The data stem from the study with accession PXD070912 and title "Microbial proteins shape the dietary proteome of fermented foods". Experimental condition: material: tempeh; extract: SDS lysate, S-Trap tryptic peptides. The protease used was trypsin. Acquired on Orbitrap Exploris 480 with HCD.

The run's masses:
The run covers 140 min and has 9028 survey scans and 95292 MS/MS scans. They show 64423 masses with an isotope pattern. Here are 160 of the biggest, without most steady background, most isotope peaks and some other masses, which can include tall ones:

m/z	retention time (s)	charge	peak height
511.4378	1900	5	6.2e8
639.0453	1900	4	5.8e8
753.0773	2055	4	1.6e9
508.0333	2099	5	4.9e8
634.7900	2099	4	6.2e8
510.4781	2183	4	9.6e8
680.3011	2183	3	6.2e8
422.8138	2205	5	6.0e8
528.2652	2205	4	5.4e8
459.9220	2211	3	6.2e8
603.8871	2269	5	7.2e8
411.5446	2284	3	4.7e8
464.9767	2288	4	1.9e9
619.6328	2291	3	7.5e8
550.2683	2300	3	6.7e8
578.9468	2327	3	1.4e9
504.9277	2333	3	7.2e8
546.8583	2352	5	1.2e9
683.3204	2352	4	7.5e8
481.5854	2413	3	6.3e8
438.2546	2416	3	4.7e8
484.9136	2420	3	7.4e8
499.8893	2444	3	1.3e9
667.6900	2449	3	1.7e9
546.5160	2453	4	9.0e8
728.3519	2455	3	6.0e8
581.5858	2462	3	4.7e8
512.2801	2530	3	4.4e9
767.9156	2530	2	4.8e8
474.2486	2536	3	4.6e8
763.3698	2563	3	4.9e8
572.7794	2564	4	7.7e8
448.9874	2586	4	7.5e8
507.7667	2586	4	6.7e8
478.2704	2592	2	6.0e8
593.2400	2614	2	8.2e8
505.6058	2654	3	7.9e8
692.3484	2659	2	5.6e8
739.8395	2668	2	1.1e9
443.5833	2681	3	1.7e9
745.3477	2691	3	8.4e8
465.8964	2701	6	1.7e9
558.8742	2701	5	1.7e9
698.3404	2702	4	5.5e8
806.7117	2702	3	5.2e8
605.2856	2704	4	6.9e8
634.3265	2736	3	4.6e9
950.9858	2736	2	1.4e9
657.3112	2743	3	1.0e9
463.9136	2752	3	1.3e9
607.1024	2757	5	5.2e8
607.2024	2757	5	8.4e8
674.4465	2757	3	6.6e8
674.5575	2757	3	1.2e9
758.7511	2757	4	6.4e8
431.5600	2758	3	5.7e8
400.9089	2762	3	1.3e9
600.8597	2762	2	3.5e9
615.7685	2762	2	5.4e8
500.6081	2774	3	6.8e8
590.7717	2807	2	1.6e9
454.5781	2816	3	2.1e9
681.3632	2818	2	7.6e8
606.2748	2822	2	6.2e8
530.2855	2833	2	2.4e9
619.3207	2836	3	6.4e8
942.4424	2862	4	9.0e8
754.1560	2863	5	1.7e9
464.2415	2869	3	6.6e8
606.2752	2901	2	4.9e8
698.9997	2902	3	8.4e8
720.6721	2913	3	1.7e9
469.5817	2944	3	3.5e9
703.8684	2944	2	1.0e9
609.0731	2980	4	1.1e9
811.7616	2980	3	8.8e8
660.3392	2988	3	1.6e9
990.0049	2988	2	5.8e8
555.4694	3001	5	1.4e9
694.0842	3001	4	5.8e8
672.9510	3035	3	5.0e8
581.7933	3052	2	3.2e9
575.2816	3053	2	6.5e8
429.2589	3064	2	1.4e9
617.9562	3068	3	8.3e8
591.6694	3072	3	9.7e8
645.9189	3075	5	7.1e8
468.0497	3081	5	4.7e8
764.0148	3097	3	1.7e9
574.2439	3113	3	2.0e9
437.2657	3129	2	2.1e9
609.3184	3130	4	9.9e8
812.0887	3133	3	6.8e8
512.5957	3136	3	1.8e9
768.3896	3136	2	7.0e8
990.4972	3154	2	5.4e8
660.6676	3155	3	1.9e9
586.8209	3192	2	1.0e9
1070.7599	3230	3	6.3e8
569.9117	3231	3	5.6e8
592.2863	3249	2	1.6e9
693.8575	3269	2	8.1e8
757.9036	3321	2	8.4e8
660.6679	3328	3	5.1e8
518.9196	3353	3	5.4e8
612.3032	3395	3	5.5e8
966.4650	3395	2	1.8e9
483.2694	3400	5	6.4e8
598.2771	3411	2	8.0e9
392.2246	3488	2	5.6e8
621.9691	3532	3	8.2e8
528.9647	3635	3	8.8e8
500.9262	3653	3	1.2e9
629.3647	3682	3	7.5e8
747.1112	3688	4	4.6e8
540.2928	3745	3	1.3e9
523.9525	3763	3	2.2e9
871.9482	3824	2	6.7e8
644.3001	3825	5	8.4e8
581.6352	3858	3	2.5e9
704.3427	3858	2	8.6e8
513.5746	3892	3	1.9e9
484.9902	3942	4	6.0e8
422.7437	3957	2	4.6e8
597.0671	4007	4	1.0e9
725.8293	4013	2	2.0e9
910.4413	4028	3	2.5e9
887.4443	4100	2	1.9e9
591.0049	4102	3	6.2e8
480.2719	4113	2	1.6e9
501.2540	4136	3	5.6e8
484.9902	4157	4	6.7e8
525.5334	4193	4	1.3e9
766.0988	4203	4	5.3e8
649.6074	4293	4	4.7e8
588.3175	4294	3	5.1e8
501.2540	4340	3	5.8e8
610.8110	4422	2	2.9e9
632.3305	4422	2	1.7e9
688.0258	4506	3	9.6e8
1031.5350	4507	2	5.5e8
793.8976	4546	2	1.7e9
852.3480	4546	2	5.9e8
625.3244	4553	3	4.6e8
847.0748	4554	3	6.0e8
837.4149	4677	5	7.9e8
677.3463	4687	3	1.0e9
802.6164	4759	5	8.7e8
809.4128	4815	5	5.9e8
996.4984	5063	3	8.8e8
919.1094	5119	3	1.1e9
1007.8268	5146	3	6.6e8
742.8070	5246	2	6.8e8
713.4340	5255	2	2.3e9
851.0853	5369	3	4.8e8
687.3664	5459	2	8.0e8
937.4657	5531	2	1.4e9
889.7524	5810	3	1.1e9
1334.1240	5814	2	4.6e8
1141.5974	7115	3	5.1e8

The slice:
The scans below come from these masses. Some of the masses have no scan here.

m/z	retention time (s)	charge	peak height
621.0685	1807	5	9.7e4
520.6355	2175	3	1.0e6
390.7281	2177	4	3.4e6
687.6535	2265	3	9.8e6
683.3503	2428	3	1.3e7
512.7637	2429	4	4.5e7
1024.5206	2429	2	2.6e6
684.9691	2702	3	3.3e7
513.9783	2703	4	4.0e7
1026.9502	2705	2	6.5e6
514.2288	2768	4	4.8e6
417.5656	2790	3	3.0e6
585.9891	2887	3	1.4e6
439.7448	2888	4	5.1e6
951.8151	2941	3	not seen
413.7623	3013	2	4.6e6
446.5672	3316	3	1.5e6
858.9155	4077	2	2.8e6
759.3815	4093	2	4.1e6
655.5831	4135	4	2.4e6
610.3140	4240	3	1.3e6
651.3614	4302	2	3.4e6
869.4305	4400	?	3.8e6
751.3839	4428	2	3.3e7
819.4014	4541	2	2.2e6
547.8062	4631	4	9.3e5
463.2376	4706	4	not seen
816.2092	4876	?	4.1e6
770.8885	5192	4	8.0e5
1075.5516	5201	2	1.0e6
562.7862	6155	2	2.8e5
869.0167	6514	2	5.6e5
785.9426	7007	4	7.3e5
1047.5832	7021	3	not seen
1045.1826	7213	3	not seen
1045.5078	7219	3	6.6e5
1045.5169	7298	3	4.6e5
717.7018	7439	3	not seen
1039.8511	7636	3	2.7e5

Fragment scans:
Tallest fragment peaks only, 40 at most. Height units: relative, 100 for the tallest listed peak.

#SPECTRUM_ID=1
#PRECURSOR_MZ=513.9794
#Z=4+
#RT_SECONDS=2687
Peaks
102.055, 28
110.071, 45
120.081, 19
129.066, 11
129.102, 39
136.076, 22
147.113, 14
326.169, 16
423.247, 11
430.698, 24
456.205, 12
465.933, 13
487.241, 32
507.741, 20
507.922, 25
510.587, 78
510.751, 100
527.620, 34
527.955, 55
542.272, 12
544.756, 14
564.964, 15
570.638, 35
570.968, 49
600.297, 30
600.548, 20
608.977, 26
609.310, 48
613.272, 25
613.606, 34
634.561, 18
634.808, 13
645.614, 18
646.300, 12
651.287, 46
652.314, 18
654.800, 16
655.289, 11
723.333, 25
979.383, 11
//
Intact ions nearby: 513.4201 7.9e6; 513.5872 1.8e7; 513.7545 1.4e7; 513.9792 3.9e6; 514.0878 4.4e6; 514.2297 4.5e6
Match: TNERDEGYDLHDEANFK (prob. 0.99)
Marked peaks: {"y16 3+": 651.287, "H immonium": 110.071, "y1-H2O": 129.102, "y15 3+ isotope": 613.606, "y8 2+": 487.241, "E immonium": 102.055, "y6": 723.333, "y15 3+": 613.272, "y7 2+": 430.698, "Y immonium": 136.076, "F immonium": 120.081, "y11 2+": 654.800, "y1": 147.113, "y9 2+": 544.756}

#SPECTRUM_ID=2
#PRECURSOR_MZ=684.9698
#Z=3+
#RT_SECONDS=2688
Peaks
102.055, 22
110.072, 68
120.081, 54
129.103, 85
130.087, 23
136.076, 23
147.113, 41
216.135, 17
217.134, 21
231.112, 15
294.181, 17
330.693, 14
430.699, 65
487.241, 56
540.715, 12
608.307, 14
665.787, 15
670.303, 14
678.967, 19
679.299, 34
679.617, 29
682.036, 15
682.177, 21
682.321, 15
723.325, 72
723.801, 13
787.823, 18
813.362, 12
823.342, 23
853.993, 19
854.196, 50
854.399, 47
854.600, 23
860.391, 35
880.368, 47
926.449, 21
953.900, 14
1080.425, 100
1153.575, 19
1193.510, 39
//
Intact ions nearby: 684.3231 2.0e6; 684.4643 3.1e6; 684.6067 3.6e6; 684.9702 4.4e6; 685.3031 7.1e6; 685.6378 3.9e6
Same neutral mass as scan 1, at another charge and at about the same time. Shared peaks include that scan's y1, y6, y7 2+ and y8 2+.
Match: TNERDEGYDLHDEANFK (prob. 0.99)
Marked peaks: {"b9": 1080.425, "y1-H2O": 129.103, "y6": 723.325, "H immonium": 110.072, "y7 2+": 430.699, "y8 2+": 487.241, "F immonium": 120.081, "b15 2+": 880.368, "y1": 147.113, "b10": 1193.510, "y7": 860.391, "precursor-NH3 3+": 679.299, "b14 2+": 823.342, "y1-NH3": 130.087, "Y immonium": 136.076, "E immonium": 102.055, "precursor-H2O 3+": 678.967, "b13 2+": 787.823, "y2": 294.181, "b11 2+": 665.787, "y5": 608.307, "b16 2+": 953.900, "b9 2+": 540.715}

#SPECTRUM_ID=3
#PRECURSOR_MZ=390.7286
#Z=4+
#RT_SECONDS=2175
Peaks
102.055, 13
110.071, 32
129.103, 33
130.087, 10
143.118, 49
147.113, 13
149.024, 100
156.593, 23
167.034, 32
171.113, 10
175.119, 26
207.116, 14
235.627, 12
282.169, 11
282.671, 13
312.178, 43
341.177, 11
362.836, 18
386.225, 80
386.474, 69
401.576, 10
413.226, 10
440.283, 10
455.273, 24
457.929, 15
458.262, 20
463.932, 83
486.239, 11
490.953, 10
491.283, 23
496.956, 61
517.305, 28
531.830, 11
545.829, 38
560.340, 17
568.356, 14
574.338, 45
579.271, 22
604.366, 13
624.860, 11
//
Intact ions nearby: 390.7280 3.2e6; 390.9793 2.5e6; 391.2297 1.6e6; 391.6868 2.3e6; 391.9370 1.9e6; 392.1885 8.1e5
Match: AVSRIPRVPGGGTHR (prob. 0.99)
Marked peaks: {"y13 3+": 463.932, "precursor-H2O 4+": 386.225, "precursor-NH3 4+": 386.474, "y14 3+": 496.956, "a2": 143.118, "b12 2+": 574.338, "y2": 312.178, "b11 2+": 545.829, "H immonium": 110.071, "y1": 175.119, "y2 2+": 156.593, "y3 2+": 207.116, "y4 2+": 235.627, "y7 2+": 341.177, "b13 2+": 624.860, "y3": 413.226, "b8 2+": 440.283, "b2": 171.113}

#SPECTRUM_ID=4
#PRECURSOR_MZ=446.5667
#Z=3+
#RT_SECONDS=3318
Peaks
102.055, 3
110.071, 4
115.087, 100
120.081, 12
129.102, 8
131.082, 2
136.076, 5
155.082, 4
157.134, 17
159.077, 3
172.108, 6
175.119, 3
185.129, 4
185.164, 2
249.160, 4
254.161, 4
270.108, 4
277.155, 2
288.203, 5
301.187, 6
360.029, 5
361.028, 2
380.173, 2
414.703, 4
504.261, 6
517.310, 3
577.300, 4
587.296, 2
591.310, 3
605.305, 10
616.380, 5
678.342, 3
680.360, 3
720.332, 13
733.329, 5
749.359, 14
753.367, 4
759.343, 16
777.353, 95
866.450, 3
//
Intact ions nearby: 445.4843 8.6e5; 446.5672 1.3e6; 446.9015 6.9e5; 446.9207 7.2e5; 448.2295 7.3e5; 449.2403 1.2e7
Match: AIGTEIEWHPGK (prob. 0.90)
Marked peaks: {"a2": 157.134, "y1-H2O": 129.102, "y3": 301.187, "y6": 753.367, "b2": 185.129, "H immonium": 110.071, "E immonium": 102.055, "y7": 866.450, "b11-H2O 2+": 587.296}

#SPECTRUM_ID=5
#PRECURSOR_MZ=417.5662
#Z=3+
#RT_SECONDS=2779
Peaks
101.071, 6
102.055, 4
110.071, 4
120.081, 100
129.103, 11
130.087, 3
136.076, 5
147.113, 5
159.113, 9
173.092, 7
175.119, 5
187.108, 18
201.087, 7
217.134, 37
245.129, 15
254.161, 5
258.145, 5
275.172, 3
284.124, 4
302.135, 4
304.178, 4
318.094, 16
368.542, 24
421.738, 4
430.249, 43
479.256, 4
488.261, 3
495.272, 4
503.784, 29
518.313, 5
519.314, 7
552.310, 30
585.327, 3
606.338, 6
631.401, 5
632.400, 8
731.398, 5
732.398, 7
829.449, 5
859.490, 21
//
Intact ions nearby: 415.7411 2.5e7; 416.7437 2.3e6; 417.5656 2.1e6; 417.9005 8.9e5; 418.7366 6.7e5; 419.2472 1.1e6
Match: FPFPRPPHQK (prob. 0.99)
Marked peaks: {"F immonium": 120.081, "y7 2+": 430.249, "a2": 217.134, "y9 2+": 552.310, "y8 2+": 503.784, "y9 3+": 368.542, "y7": 859.490, "b2": 245.129, "y1-H2O": 129.103, "y5": 606.338, "Q immonium": 101.071, "y1": 147.113, "y2-NH3": 258.145, "int PR": 254.161, "y7-NH3 2+": 421.738, "y8-NH3 2+": 495.272, "H immonium": 110.071, "int PRPPH": 585.327, "y1-NH3": 130.087, "y2": 275.172}

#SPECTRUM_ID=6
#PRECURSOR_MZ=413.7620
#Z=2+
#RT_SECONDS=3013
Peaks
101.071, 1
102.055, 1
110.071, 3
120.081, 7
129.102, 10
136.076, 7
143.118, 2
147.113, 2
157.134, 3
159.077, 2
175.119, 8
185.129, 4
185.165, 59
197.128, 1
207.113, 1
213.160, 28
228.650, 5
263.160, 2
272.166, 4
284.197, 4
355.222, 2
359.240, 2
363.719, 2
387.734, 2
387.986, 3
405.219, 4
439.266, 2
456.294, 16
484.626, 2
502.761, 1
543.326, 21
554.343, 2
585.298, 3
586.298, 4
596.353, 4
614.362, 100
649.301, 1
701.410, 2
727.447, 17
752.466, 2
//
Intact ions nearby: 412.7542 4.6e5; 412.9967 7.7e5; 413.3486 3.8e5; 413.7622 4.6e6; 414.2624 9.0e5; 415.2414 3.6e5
Match: VIAASPLR (prob. 0.55) / VIASAPLR (prob. 0.35)
Marked peaks, taking the likeliest candidate: {"y6": 614.362, "a2": 185.165, "b2": 213.160, "y5": 543.326, "y7": 727.447, "y1": 175.119, "b3": 284.197, "y6-H2O": 596.353, "y5 2+": 272.166, "int IA": 185.129, "int IA-CO": 157.134, "y7-H2O 2+": 355.222, "int AS": 159.077, "y5-H2O 2+": 263.160}

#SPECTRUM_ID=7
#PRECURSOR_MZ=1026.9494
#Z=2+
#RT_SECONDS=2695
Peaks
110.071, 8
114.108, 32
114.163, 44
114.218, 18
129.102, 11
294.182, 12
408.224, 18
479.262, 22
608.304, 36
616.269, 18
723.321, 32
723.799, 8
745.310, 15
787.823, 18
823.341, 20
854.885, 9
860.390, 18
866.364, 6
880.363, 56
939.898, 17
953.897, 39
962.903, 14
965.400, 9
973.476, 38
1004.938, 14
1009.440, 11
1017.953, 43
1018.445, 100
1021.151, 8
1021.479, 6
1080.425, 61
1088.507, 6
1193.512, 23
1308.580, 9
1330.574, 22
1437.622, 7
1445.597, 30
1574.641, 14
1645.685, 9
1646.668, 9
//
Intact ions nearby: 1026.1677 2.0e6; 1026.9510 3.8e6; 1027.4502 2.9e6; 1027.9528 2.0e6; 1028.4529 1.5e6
Same neutral mass as scan 2, at another charge and at about the same time. Shared peaks include scan 2's b10, b13 2+, b14 2+, b15 2+, b16 2+, y2, y5 and y7.
Match: TNERDEGYDLHDEANFK (prob. 0.99)
Marked peaks: {"precursor-NH3 2+": 1018.445, "b9": 1080.425, "b15 2+": 880.363, "precursor-H2O 2+": 1017.953, "b16 2+": 953.897, "y8": 973.476, "y5": 608.304, "b12": 1445.597, "b10": 1193.512, "y4": 479.262, "b11": 1330.574, "b14 2+": 823.341, "y7": 860.390, "b13 2+": 787.823, "y3": 408.224, "b5": 616.269, "b6": 745.310, "b13": 1574.641, "y2": 294.182, "y1-H2O": 129.102, "b14": 1645.685, "b8": 965.400, "y14 2+": 854.885, "y11": 1308.580, "H immonium": 110.071, "y12": 1437.622, "y9": 1088.507}

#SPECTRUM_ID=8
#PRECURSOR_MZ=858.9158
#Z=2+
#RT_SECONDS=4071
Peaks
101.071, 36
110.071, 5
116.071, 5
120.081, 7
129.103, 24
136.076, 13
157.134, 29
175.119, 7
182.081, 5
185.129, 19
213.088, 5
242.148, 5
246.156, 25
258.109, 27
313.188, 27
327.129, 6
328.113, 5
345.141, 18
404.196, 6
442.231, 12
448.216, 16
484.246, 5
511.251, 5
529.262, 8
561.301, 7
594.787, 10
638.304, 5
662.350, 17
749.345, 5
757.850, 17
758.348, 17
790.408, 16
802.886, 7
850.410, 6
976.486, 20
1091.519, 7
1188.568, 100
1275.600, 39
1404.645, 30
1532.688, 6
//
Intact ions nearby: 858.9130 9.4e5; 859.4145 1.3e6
Match: AIQESPDWQTLSDAR (prob. 0.99)
Marked peaks: {"y10": 1188.568, "y11": 1275.600, "Q immonium": 101.071, "y12": 1404.645, "a2": 157.134, "b3": 313.188, "int QE": 258.109, "y2": 246.156, "y8": 976.486, "b2": 185.129, "int QES": 345.141, "y13-NH3 2+": 758.348, "y6": 662.350, "y13-H2O 2+": 757.850, "y7": 790.408, "y4": 448.216, "b4": 442.231, "y10 2+": 594.787, "b5": 529.262, "y1": 175.119, "y9": 1091.519, "y5": 561.301, "precursor-NH3 2+": 850.410, "int QES-H2O": 327.129, "y13": 1532.688, "int IQ": 242.148, "int PD": 213.088, "y11 2+": 638.304, "b5-H2O": 511.251}

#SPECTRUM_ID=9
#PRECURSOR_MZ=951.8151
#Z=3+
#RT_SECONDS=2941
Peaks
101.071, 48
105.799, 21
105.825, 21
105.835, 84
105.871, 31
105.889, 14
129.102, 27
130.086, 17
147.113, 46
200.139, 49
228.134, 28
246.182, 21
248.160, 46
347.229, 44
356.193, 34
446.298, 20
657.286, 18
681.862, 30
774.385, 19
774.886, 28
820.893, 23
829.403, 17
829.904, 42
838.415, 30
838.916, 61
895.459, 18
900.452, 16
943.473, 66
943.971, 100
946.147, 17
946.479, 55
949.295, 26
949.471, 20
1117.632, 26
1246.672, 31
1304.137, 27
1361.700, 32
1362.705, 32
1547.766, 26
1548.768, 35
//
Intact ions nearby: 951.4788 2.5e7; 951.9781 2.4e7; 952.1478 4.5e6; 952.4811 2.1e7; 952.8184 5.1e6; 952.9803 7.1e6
Match: VFSKPAGYFQHVMDQILAC[+57.0215]TQREK (prob. 0.45)
Marked peaks: {"precursor-NH3 3+ isotope": 946.479, "Q immonium": 101.071, "y1": 147.113, "b12 isotope": 1362.705, "b12": 1361.700, "y10": 1246.672, "y1-H2O": 129.102, "y22 2+": 1304.137, "y1-NH3": 130.086, "precursor-NH3 3+": 946.147}

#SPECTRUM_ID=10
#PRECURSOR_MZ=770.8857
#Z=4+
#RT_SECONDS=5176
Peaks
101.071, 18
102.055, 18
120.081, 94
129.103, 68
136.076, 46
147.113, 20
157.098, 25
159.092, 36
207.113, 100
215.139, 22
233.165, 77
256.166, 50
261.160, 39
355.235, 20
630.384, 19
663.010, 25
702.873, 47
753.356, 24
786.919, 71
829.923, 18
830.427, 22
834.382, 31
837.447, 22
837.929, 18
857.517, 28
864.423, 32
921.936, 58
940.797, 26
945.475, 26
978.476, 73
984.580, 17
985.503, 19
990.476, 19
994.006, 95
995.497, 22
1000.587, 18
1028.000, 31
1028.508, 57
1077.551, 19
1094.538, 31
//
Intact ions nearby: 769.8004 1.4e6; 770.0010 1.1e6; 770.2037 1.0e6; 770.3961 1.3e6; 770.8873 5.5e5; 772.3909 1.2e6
Match: IFFAN[+0.9840]HTYVPSETPAPLVEYREEELK (prob. 0.80)
Marked peaks: {"y17 2+": 994.006, "F immonium": 120.081, "a2": 233.165, "y13 2+": 786.919, "y1-H2O": 129.103, "y11 2+": 702.873, "Y immonium": 136.076, "b2": 261.160, "b9": 1094.538, "y24 3+": 940.797, "y16 2+": 945.475, "y17 3+": 663.010, "y14 2+": 837.447, "y1": 147.113, "y17-NH3 2+": 985.503, "E immonium": 102.055}

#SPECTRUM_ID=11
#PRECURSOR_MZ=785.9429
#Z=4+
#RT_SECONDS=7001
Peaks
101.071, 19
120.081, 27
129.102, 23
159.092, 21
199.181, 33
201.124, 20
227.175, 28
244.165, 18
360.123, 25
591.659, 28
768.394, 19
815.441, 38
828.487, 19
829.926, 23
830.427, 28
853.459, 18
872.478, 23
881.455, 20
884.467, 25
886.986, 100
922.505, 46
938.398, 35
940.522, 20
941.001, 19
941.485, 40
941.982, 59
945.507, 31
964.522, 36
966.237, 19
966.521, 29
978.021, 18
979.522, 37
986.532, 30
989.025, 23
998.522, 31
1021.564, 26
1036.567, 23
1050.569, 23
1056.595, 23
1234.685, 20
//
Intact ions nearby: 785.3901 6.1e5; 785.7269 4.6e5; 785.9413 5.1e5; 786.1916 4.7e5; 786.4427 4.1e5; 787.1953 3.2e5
Match: LLEPVYLVEIQAPEQALGGIYSVLNQKR (prob. 0.90)
Marked peaks: {"y16 2+": 886.986, "y17 2+": 922.505, "a2": 199.181, "y18 2+": 986.532, "y16 3+": 591.659, "b2": 227.175, "b9": 1056.595, "y11": 1234.685, "Q immonium": 101.071, "b7": 828.487, "y18-NH3 2+": 978.021}

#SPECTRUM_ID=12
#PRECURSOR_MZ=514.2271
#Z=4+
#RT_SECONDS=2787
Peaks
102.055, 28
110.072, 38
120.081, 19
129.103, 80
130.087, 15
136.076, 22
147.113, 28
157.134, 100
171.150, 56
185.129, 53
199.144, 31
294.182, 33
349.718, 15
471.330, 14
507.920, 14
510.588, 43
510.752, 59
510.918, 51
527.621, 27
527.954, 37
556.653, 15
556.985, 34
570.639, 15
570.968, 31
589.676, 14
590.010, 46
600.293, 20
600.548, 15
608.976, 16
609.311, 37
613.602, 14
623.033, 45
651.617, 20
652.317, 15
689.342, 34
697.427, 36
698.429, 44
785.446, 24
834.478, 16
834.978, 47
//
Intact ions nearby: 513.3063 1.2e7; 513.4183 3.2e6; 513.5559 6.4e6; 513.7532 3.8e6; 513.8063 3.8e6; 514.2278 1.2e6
Match: TN[+0.9840]ERDEGYDLHDEANFK (prob. 0.15) / TNERDEGYDLHDEANFK selected as M+1 (prob. 0.10) / TNERDEGYDLHDEAN[+0.9840]FK (prob. 0.10)
Marked peaks, taking the likeliest candidate: {"y1-H2O": 129.103, "H immonium": 110.072, "y2": 294.182, "E immonium": 102.055, "y1": 147.113, "Y immonium": 136.076, "y16 3+": 651.617, "F immonium": 120.081, "y1-NH3": 130.087}

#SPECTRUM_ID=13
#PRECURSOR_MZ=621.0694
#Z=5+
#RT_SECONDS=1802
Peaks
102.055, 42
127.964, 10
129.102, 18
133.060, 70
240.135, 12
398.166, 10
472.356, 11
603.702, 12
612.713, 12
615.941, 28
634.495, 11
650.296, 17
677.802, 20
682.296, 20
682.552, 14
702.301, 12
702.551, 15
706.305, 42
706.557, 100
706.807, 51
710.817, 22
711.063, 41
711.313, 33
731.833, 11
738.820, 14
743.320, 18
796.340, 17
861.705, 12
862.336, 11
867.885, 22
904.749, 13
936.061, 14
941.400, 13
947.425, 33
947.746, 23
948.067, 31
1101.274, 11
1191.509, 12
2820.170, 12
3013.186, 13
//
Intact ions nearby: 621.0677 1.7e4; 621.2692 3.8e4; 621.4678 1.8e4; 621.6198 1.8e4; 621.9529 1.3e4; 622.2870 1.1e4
Match: unidentified

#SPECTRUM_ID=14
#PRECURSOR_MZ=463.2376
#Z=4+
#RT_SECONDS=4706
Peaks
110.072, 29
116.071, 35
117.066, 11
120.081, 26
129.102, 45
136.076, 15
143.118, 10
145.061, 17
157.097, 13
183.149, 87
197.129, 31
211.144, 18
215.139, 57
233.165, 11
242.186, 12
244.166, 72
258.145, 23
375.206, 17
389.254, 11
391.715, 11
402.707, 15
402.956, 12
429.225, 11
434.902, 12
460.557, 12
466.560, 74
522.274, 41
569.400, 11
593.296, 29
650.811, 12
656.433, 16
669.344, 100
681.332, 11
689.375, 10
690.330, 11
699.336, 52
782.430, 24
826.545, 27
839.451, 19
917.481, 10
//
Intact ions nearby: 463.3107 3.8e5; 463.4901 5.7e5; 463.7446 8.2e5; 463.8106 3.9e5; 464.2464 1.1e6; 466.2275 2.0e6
Match: ELPIPDHMDIYHLTR (prob. 0.90)
Marked peaks: {"y11 3+": 466.560, "a2": 215.139, "y11 2+": 699.336, "H immonium": 110.072, "y9 2+": 593.296, "y13 4+": 402.707, "Y immonium": 136.076, "y10 2+": 650.811, "y13 4+ isotope": 402.956, "y3": 389.254, "y11-H2O 2+": 690.330, "y7": 917.481, "y5": 689.375}

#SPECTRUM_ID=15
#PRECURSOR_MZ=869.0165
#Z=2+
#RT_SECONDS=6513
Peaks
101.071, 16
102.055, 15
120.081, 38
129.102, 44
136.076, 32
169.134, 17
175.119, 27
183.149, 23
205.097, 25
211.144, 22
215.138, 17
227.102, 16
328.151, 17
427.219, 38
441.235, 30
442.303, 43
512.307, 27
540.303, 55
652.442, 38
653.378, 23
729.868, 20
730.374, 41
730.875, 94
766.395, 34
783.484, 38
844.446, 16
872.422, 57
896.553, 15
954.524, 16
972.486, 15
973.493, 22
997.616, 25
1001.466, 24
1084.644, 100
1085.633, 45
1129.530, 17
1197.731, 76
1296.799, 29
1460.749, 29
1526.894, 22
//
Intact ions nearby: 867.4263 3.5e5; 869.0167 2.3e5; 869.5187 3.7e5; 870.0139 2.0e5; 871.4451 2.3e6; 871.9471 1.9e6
Match: LPTEVISTIMPLPVVK (prob. 0.99)
Marked peaks: {"y10": 1084.644, "y11": 1197.731, "b5": 540.303, "y1-H2O": 129.102, "y4": 442.303, "y7": 783.484, "int PTEV": 427.219, "y6": 652.442, "b4": 441.235, "y12": 1296.799, "a5": 512.307, "y9": 997.616, "a2": 183.149, "b2": 211.144, "y14": 1526.894, "int PTE": 328.151, "int TI": 215.138, "E immonium": 102.055}

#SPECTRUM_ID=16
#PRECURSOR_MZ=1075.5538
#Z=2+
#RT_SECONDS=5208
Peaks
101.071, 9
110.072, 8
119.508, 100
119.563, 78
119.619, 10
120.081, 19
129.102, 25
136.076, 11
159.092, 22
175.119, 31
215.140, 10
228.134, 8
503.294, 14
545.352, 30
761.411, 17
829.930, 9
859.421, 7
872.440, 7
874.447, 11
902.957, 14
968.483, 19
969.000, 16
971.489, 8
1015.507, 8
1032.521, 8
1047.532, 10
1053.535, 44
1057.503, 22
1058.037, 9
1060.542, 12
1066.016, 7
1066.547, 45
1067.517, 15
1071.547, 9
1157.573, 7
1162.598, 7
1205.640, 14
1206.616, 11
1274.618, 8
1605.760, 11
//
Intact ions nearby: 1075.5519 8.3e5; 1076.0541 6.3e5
Match: TLMGPELSAAFGVSEDTLRR (prob. 0.90)
Marked peaks: {"precursor-H2O 2+": 1066.547, "y1": 175.119, "y4": 545.352, "F immonium": 120.081, "y18 2+": 968.483, "y14 2+": 761.411, "y17 2+": 902.957, "y16 2+": 874.447, "b16": 1605.760, "b2": 215.140, "b10": 971.489, "y9-NH3": 1015.507, "y7-NH3": 859.421, "b12-H2O": 1157.573, "y10-NH3": 1162.598}

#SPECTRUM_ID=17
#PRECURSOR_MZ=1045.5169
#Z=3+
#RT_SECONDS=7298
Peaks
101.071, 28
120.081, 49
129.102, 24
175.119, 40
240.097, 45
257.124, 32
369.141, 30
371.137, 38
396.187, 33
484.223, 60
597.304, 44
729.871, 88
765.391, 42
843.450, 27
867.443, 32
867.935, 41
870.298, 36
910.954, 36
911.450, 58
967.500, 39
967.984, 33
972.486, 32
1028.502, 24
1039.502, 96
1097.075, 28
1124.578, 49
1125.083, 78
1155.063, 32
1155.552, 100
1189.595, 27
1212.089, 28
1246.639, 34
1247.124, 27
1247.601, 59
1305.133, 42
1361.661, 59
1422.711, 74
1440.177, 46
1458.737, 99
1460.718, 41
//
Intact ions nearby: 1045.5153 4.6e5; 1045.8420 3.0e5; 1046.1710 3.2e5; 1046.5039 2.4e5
Match: unknown

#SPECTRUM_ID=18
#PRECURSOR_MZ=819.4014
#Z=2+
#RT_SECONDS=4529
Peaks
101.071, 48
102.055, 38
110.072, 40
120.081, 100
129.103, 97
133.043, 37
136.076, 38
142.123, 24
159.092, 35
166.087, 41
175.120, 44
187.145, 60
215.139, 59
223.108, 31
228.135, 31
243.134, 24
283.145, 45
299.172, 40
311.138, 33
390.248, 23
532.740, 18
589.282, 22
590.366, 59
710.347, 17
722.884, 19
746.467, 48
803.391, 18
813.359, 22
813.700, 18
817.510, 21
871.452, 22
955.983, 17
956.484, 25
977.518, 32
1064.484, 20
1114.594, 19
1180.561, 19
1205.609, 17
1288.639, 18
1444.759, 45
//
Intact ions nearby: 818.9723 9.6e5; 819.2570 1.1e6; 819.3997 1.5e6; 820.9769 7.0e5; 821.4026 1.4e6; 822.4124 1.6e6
Match: no peptide assigned

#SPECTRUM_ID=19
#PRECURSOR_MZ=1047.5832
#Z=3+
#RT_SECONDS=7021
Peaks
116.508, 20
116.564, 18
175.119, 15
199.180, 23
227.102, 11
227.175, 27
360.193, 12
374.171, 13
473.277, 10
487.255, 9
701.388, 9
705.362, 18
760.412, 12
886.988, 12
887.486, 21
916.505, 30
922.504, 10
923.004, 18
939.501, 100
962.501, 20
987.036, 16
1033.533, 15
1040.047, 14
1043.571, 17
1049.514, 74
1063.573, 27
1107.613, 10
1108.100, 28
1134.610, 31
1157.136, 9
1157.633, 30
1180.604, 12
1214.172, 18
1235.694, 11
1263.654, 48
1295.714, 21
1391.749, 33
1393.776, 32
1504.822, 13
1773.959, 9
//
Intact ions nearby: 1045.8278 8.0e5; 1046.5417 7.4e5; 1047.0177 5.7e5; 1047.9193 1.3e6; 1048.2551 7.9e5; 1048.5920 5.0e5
Same neutral mass as scan 11, in a different charge state and at about the same time. Recurring here: scan 11's b2, y16 2+ and y17 2+.
Match: LLEPVYLVEIQAPEQALGGIYSVLNQKR (prob. 0.60)
Marked peaks: {"b2": 227.175, "a2": 199.180, "y16 2+ isotope": 887.486, "y17 2+ isotope": 923.004, "y1": 175.119, "y16 2+": 886.988, "y17 2+": 922.504, "y21 2+": 1157.136}

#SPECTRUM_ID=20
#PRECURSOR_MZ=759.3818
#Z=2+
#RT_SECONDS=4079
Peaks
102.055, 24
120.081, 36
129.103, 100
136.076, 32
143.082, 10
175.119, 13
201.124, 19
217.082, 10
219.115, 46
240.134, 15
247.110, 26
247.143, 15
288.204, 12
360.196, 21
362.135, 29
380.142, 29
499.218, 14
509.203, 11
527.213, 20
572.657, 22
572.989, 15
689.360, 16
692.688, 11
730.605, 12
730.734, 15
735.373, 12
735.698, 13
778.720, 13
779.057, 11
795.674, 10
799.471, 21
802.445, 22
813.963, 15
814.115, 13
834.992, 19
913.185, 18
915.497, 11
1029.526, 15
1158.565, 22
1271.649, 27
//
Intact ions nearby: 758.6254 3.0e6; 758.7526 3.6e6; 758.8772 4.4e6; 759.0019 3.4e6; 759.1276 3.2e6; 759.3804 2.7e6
Match: M[+15.9949]VLEDDPNSLLQK (prob. 0.90)
Marked peaks: {"y1-H2O": 129.103, "a2": 219.115, "y11": 1271.649, "b2": 247.110, "E immonium": 102.055, "y10": 1158.565, "y7": 799.471, "b3": 360.196, "y9": 1029.526}

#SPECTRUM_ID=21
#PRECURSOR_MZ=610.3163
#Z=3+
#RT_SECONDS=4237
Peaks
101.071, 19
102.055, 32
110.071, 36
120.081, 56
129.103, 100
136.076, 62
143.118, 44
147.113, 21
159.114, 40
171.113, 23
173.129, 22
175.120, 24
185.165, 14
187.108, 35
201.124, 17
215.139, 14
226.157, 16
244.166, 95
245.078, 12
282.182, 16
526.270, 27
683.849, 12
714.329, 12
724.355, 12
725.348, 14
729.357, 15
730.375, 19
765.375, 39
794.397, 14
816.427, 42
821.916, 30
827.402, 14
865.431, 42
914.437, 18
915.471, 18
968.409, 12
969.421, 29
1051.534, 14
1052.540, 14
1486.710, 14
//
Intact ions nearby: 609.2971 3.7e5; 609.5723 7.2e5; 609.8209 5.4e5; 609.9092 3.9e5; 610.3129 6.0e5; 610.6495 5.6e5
Match: VSLYQDAHVPDNFVPK (prob. 0.99)
Marked peaks: {"y1-H2O": 129.103, "y2": 244.166, "Y immonium": 136.076, "F immonium": 120.081, "y7": 816.427, "y15 2+": 865.431, "a2": 159.114, "y13 2+": 765.375, "H immonium": 110.071, "b2": 187.108, "y14 2+": 821.916, "int SL-CO": 173.129, "y1": 147.113, "Q immonium": 101.071, "b8": 914.437, "int SL": 201.124, "y2-H2O": 226.157, "b3-H2O": 282.182, "b13": 1486.710, "y12 2+": 683.849}

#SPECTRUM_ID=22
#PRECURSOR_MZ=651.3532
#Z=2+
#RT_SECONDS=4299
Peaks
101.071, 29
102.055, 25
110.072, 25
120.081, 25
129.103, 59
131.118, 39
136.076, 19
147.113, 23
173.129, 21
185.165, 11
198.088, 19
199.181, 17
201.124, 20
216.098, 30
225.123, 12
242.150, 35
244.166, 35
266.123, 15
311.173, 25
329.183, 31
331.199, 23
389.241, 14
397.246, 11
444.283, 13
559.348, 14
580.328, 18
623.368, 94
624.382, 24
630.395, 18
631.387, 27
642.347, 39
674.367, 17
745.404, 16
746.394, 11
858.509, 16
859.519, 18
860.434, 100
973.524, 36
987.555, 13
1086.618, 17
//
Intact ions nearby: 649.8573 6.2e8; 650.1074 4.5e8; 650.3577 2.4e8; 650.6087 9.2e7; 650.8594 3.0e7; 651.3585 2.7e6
Match: QSLIN[+0.9840]ADGIIEK (prob. 0.90)
Marked peaks: {"y8": 860.434, "y1-H2O": 129.103, "precursor-H2O 2+": 642.347, "y9": 973.524, "b3": 329.183, "b2": 216.098, "a1": 101.071, "b3-H2O": 311.173, "E immonium": 102.055, "y1": 147.113, "b2-H2O": 198.088, "y10": 1086.618, "y6": 674.367, "y7": 745.404, "y3": 389.241, "y5": 559.348}

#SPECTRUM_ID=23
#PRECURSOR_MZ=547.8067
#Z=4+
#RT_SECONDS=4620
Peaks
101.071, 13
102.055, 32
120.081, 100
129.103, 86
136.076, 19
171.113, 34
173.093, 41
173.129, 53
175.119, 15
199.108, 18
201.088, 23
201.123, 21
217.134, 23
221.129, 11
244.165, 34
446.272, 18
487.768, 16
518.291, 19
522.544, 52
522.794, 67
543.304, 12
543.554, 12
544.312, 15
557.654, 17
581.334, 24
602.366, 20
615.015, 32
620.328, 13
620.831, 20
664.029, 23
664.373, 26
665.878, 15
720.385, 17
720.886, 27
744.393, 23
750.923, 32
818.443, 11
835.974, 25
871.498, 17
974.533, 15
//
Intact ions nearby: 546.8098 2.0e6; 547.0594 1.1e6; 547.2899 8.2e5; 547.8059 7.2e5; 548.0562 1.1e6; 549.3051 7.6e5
Match: TPFTAGLGLDKIGVETDKIGR (prob. 0.99)
Marked peaks: {"F immonium": 120.081, "y20 4+ isotope": 522.794, "y20 4+": 522.544, "a2": 171.113, "y14 2+": 750.923, "E immonium": 102.055, "y18 3+": 615.015, "y16 2+": 835.974, "y17 3+": 581.334, "y19 3+": 664.029, "b2": 199.108, "y17 2+": 871.498, "y16 3+": 557.654, "y9 2+": 487.768, "y1": 175.119, "y10 2+": 544.312, "y9": 974.533, "y12 2+": 665.878, "precursor-NH3 4+": 543.554, "precursor-H2O 4+": 543.304, "y7": 818.443}

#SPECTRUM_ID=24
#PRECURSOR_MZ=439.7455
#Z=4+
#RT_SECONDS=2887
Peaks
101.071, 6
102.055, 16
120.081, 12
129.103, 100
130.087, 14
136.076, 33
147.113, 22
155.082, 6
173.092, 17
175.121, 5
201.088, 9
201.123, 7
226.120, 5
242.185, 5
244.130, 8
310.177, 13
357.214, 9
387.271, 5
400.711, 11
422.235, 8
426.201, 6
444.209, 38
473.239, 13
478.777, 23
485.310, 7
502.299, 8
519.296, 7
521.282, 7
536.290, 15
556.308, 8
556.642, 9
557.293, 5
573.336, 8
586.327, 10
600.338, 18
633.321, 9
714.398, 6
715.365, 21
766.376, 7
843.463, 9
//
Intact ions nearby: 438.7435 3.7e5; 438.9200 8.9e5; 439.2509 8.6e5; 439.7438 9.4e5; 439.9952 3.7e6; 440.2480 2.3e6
Match: AEKDLKDIKELYYK (prob. 0.99)
Marked peaks: {"y1-H2O": 129.103, "b4": 444.209, "Y immonium": 136.076, "y7 2+": 478.777, "y1": 147.113, "y5": 715.365, "y9 2+": 600.338, "a2": 173.092, "E immonium": 102.055, "y8 2+": 536.290, "y1-NH3": 130.087, "y2": 310.177, "y3": 473.239, "b7 2+": 400.711, "y4": 586.327, "b2": 201.088, "y6": 843.463, "int KDL": 357.214, "y6 2+": 422.235, "int KD": 244.130, "y12 3+": 519.296, "int KDLK": 485.310, "y11 2+": 714.398, "b4-H2O": 426.201, "int LK": 242.185, "b5": 557.293}

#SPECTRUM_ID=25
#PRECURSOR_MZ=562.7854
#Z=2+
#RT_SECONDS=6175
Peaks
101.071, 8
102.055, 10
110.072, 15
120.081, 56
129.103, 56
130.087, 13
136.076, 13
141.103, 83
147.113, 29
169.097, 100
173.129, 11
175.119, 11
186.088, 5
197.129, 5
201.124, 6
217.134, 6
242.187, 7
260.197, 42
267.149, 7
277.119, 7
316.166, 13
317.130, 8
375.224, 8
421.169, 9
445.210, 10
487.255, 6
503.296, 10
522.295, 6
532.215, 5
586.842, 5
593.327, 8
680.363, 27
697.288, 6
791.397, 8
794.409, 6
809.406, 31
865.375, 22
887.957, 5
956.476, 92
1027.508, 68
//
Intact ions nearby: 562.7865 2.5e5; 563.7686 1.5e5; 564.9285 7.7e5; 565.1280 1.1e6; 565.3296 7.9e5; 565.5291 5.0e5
Match: PAFESAFDLK (prob. 0.99)
Marked peaks: {"b2": 169.097, "y8": 956.476, "a2": 141.103, "y9": 1027.508, "y1-H2O": 129.103, "F immonium": 120.081, "y2": 260.197, "y7": 809.406, "y1": 147.113, "y6": 680.363, "b8": 865.375, "b3": 316.166, "y1-NH3": 130.087, "E immonium": 102.055, "b4": 445.210, "y5": 593.327, "y3": 375.224, "y7-H2O": 791.397, "int FE": 277.119, "y2-H2O": 242.187, "y4": 522.295}

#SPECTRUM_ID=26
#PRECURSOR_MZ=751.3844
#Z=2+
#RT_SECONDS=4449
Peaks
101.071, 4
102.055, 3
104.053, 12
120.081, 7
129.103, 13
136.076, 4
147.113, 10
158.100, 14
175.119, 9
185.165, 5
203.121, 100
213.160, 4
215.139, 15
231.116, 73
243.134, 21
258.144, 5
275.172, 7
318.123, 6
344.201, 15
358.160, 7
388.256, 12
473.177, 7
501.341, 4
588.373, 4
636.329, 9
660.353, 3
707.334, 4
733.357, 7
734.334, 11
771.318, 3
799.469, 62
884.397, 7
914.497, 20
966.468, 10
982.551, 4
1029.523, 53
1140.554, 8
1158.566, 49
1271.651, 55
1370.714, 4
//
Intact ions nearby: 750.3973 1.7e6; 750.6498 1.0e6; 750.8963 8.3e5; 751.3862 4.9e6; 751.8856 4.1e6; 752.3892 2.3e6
Compared with scan 20, the neutral mass is about 15.99 Da lighter. Recurring here: scan 20's y7, y9, y10 and y11. Moved by the same mass: that scan's b2 to 231.116, b3 to 344.201.
Match: MVLEDDPNSLLQK (prob. 0.99)
Marked peaks: {"a2": 203.121, "b2": 231.116, "y7": 799.469, "y11": 1271.651, "y9": 1029.523, "y10": 1158.566, "int LE": 243.134, "y8": 914.497, "int LE-CO": 215.139, "b3": 344.201, "y1-H2O": 129.103, "M immonium": 104.053, "y3": 388.256, "y1": 147.113, "y11 2+": 636.329, "y10-H2O": 1140.554, "int LED": 358.160, "y2": 275.172, "int VL-CO": 185.165, "y2-NH3": 258.144, "int VL": 213.160, "y5": 588.373, "y4": 501.341, "y12": 1370.714, "Q immonium": 101.071, "E immonium": 102.055}

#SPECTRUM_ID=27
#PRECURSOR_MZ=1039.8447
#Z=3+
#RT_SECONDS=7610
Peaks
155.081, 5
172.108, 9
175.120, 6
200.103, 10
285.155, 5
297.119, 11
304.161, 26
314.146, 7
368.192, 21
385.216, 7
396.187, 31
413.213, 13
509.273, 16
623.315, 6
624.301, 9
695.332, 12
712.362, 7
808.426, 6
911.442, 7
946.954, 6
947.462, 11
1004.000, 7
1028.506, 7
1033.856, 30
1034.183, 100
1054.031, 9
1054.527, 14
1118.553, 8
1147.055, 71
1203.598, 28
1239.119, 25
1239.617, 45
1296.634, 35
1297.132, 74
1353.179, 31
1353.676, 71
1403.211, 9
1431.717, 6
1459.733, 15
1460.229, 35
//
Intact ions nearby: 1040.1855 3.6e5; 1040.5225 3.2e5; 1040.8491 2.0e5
Match: QAGGVLDAIGETIAEIAETTRVMVSGEDER (prob. 0.90)
Marked peaks: {"precursor-NH3 3+": 1034.183, "y24 2+ isotope": 1297.132, "y25 2+ isotope": 1353.676, "y21 2+": 1147.055, "y23 2+ isotope": 1239.617, "y24 2+": 1296.634, "y28 2+ isotope": 1460.229, "y25 2+": 1353.179, "y7 2+": 396.187, "precursor-H2O 3+": 1033.856, "y22 2+": 1203.598, "y2": 304.161, "y23 2+": 1239.119, "b6-NH3": 509.273, "y28 2+": 1459.733, "y19 2+ isotope": 1054.527, "b5": 413.213, "b8-NH3": 695.332, "b4-NH3": 297.119, "y17 2+ isotope": 947.462, "b2": 200.103, "y19 2+": 1054.031, "b7-NH3": 624.301, "a2": 172.108, "y20 2+": 1118.553, "b8": 712.362, "y16 2+": 911.442, "b4": 314.146, "y1": 175.120, "y17 2+": 946.954, "b9-NH3": 808.426, "b7-H2O": 623.315, "int AGGV": 285.155}

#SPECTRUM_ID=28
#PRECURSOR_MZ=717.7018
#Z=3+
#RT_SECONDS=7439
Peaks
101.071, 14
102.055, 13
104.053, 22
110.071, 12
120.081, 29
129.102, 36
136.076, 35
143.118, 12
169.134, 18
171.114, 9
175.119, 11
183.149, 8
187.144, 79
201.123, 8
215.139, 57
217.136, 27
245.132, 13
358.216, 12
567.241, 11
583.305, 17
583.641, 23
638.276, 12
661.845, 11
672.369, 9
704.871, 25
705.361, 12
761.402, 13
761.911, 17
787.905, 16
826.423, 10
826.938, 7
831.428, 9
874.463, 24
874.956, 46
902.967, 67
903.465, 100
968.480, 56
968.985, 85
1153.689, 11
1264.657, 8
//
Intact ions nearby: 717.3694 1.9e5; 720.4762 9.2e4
Match: unidentified

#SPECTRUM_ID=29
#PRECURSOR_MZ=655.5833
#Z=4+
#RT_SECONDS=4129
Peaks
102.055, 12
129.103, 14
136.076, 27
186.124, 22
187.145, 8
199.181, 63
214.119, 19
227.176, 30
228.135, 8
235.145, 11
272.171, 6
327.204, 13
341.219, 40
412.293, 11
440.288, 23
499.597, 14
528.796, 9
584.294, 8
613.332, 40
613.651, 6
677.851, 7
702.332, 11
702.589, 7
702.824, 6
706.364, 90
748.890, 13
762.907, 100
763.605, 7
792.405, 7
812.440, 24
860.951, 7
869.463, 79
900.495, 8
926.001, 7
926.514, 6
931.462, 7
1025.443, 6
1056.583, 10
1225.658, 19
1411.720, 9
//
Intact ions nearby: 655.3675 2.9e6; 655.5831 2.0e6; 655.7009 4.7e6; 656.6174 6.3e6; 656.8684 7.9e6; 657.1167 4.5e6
Match: VYPLDAVYDSPEDVPEDVKANKR (prob. 0.60)
Marked peaks: {"Y immonium": 136.076, "y13 3+": 499.597, "y13 2+": 748.890, "E immonium": 102.055, "a2": 235.145, "y9": 1056.583, "y9 2+": 528.796, "y16 2+": 931.462, "y14 2+": 792.405}

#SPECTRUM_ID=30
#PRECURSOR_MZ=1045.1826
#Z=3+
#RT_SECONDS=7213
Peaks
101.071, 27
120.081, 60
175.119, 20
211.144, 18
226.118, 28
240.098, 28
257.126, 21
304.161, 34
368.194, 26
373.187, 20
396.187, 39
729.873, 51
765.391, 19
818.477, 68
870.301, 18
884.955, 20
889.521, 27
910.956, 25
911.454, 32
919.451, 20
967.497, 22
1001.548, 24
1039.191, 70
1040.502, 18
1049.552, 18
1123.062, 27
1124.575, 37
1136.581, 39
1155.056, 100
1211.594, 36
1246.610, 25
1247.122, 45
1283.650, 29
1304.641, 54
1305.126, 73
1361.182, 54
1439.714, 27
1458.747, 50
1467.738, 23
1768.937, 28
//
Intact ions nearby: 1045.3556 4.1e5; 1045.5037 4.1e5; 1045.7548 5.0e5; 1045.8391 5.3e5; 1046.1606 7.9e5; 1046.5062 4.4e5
Relative to scan 27, the neutral mass is about 16.01 Da heavier. The peaks in common include scan 27's y1, y2 and y7 2+. Shifted by that mass, divided by the ion's charge: that scan's y16 2+ to 919.451, y21 2+ to 1155.056, y22 2+ to 1211.594, y23 2+ to 1247.122, y24 2+ to 1304.641.
Match: QAGGVLDAIGETIAEIAETTRVM[+15.9949]VSGEDER (prob. 0.90)
Marked peaks: {"y21 2+": 1155.056, "precursor-H2O 3+": 1039.191, "y24 2+": 1304.641, "y25 2+": 1361.182, "y28-H2O 2+": 1458.747, "y23 2+": 1247.122, "y7 2+": 396.187, "y22 2+": 1211.594, "y2": 304.161, "b3-NH3": 240.098, "y21-CH4SO 2+": 1123.062, "a1": 101.071, "y28 2+": 1467.738, "b3": 257.126, "y1": 175.119, "y16 2+": 919.451}

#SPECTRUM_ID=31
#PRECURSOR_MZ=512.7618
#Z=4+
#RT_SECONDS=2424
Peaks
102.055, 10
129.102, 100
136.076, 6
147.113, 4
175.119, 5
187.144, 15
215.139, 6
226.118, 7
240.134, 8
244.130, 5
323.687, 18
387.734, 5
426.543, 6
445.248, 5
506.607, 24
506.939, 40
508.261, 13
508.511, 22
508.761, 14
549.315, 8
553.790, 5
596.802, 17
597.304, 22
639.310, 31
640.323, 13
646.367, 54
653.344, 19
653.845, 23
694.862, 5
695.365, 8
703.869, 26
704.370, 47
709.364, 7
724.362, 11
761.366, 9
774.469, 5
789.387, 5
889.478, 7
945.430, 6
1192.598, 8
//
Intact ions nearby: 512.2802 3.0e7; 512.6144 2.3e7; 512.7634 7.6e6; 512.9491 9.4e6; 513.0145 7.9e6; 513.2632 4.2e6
Match: EKLTEGLGFKHDQESTTK (prob. 0.90)
Marked peaks: {"y1-H2O": 129.102, "y11 2+": 639.310, "precursor-NH3 4+": 508.511, "precursor-NH3 4+ isotope": 508.761, "precursor-H2O 4+": 508.261, "y13 2+": 724.362, "a1": 102.055, "b2-H2O": 240.134, "y8": 945.430, "y11 3+": 426.543, "y1": 147.113}
Apparently also in the isolation window: KTISSEDKPFNLR, charge 3, m/z 512.28; its peaks: y1 175.119, y4 549.315, y5 646.367, b7 761.366, y6 774.469, y10 1192.598

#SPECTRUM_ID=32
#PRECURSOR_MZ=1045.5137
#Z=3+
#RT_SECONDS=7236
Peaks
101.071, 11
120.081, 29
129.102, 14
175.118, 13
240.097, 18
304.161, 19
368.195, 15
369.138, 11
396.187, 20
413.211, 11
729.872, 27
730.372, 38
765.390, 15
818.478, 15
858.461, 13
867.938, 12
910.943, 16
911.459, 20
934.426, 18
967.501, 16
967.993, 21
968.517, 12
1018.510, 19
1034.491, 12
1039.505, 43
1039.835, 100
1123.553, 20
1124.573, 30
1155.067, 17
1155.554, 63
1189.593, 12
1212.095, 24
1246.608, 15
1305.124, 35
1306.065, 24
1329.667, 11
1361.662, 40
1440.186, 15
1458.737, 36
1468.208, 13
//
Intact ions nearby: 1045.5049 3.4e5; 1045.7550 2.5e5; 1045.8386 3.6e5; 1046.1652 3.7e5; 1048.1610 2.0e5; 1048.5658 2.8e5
Match: unassigned

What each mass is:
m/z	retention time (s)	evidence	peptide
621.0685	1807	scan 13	not assigned
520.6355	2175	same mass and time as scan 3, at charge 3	AVSRIPRVPGGGTHR
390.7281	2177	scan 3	AVSRIPRVPGGGTHR
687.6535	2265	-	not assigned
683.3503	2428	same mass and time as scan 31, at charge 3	EKLTEGLGFKHDQESTTK
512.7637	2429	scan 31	EKLTEGLGFKHDQESTTK
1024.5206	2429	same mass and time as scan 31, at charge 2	EKLTEGLGFKHDQESTTK
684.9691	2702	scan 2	TNERDEGYDLHDEANFK
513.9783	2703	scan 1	TNERDEGYDLHDEANFK
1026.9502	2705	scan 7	TNERDEGYDLHDEANFK
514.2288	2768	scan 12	TN[+0.9840]ERDEGYDLHDEANFK (only a guess)
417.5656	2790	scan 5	FPFPRPPHQK
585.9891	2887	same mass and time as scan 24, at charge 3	AEKDLKDIKELYYK
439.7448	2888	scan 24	AEKDLKDIKELYYK
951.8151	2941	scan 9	VFSKPAGYFQHVMDQILAC[+57.0215]TQREK (only a guess)
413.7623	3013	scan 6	VIAASPLR (uncertain)
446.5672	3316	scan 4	AIGTEIEWHPGK
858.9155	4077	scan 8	AIQESPDWQTLSDAR
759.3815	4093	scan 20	M[+15.9949]VLEDDPNSLLQK
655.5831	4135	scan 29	VYPLDAVYDSPEDVPEDVKANKR (uncertain)
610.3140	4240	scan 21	VSLYQDAHVPDNFVPK
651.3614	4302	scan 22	QSLIN[+0.9840]ADGIIEK
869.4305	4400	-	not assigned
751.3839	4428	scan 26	MVLEDDPNSLLQK
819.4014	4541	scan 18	not assigned
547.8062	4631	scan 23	TPFTAGLGLDKIGVETDKIGR
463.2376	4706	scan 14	ELPIPDHMDIYHLTR
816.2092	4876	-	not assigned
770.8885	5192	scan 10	IFFAN[+0.9840]HTYVPSETPAPLVEYREEELK (uncertain)
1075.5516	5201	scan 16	TLMGPELSAAFGVSEDTLRR
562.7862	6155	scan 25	PAFESAFDLK
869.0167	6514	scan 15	LPTEVISTIMPLPVVK
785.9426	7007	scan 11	LLEPVYLVEIQAPEQALGGIYSVLNQKR
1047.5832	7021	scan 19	LLEPVYLVEIQAPEQALGGIYSVLNQKR (uncertain)
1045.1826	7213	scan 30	QAGGVLDAIGETIAEIAETTRVM[+15.9949]VSGEDER
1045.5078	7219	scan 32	not assigned
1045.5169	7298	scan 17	not assigned
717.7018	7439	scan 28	not assigned
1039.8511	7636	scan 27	QAGGVLDAIGETIAEIAETTRVMVSGEDER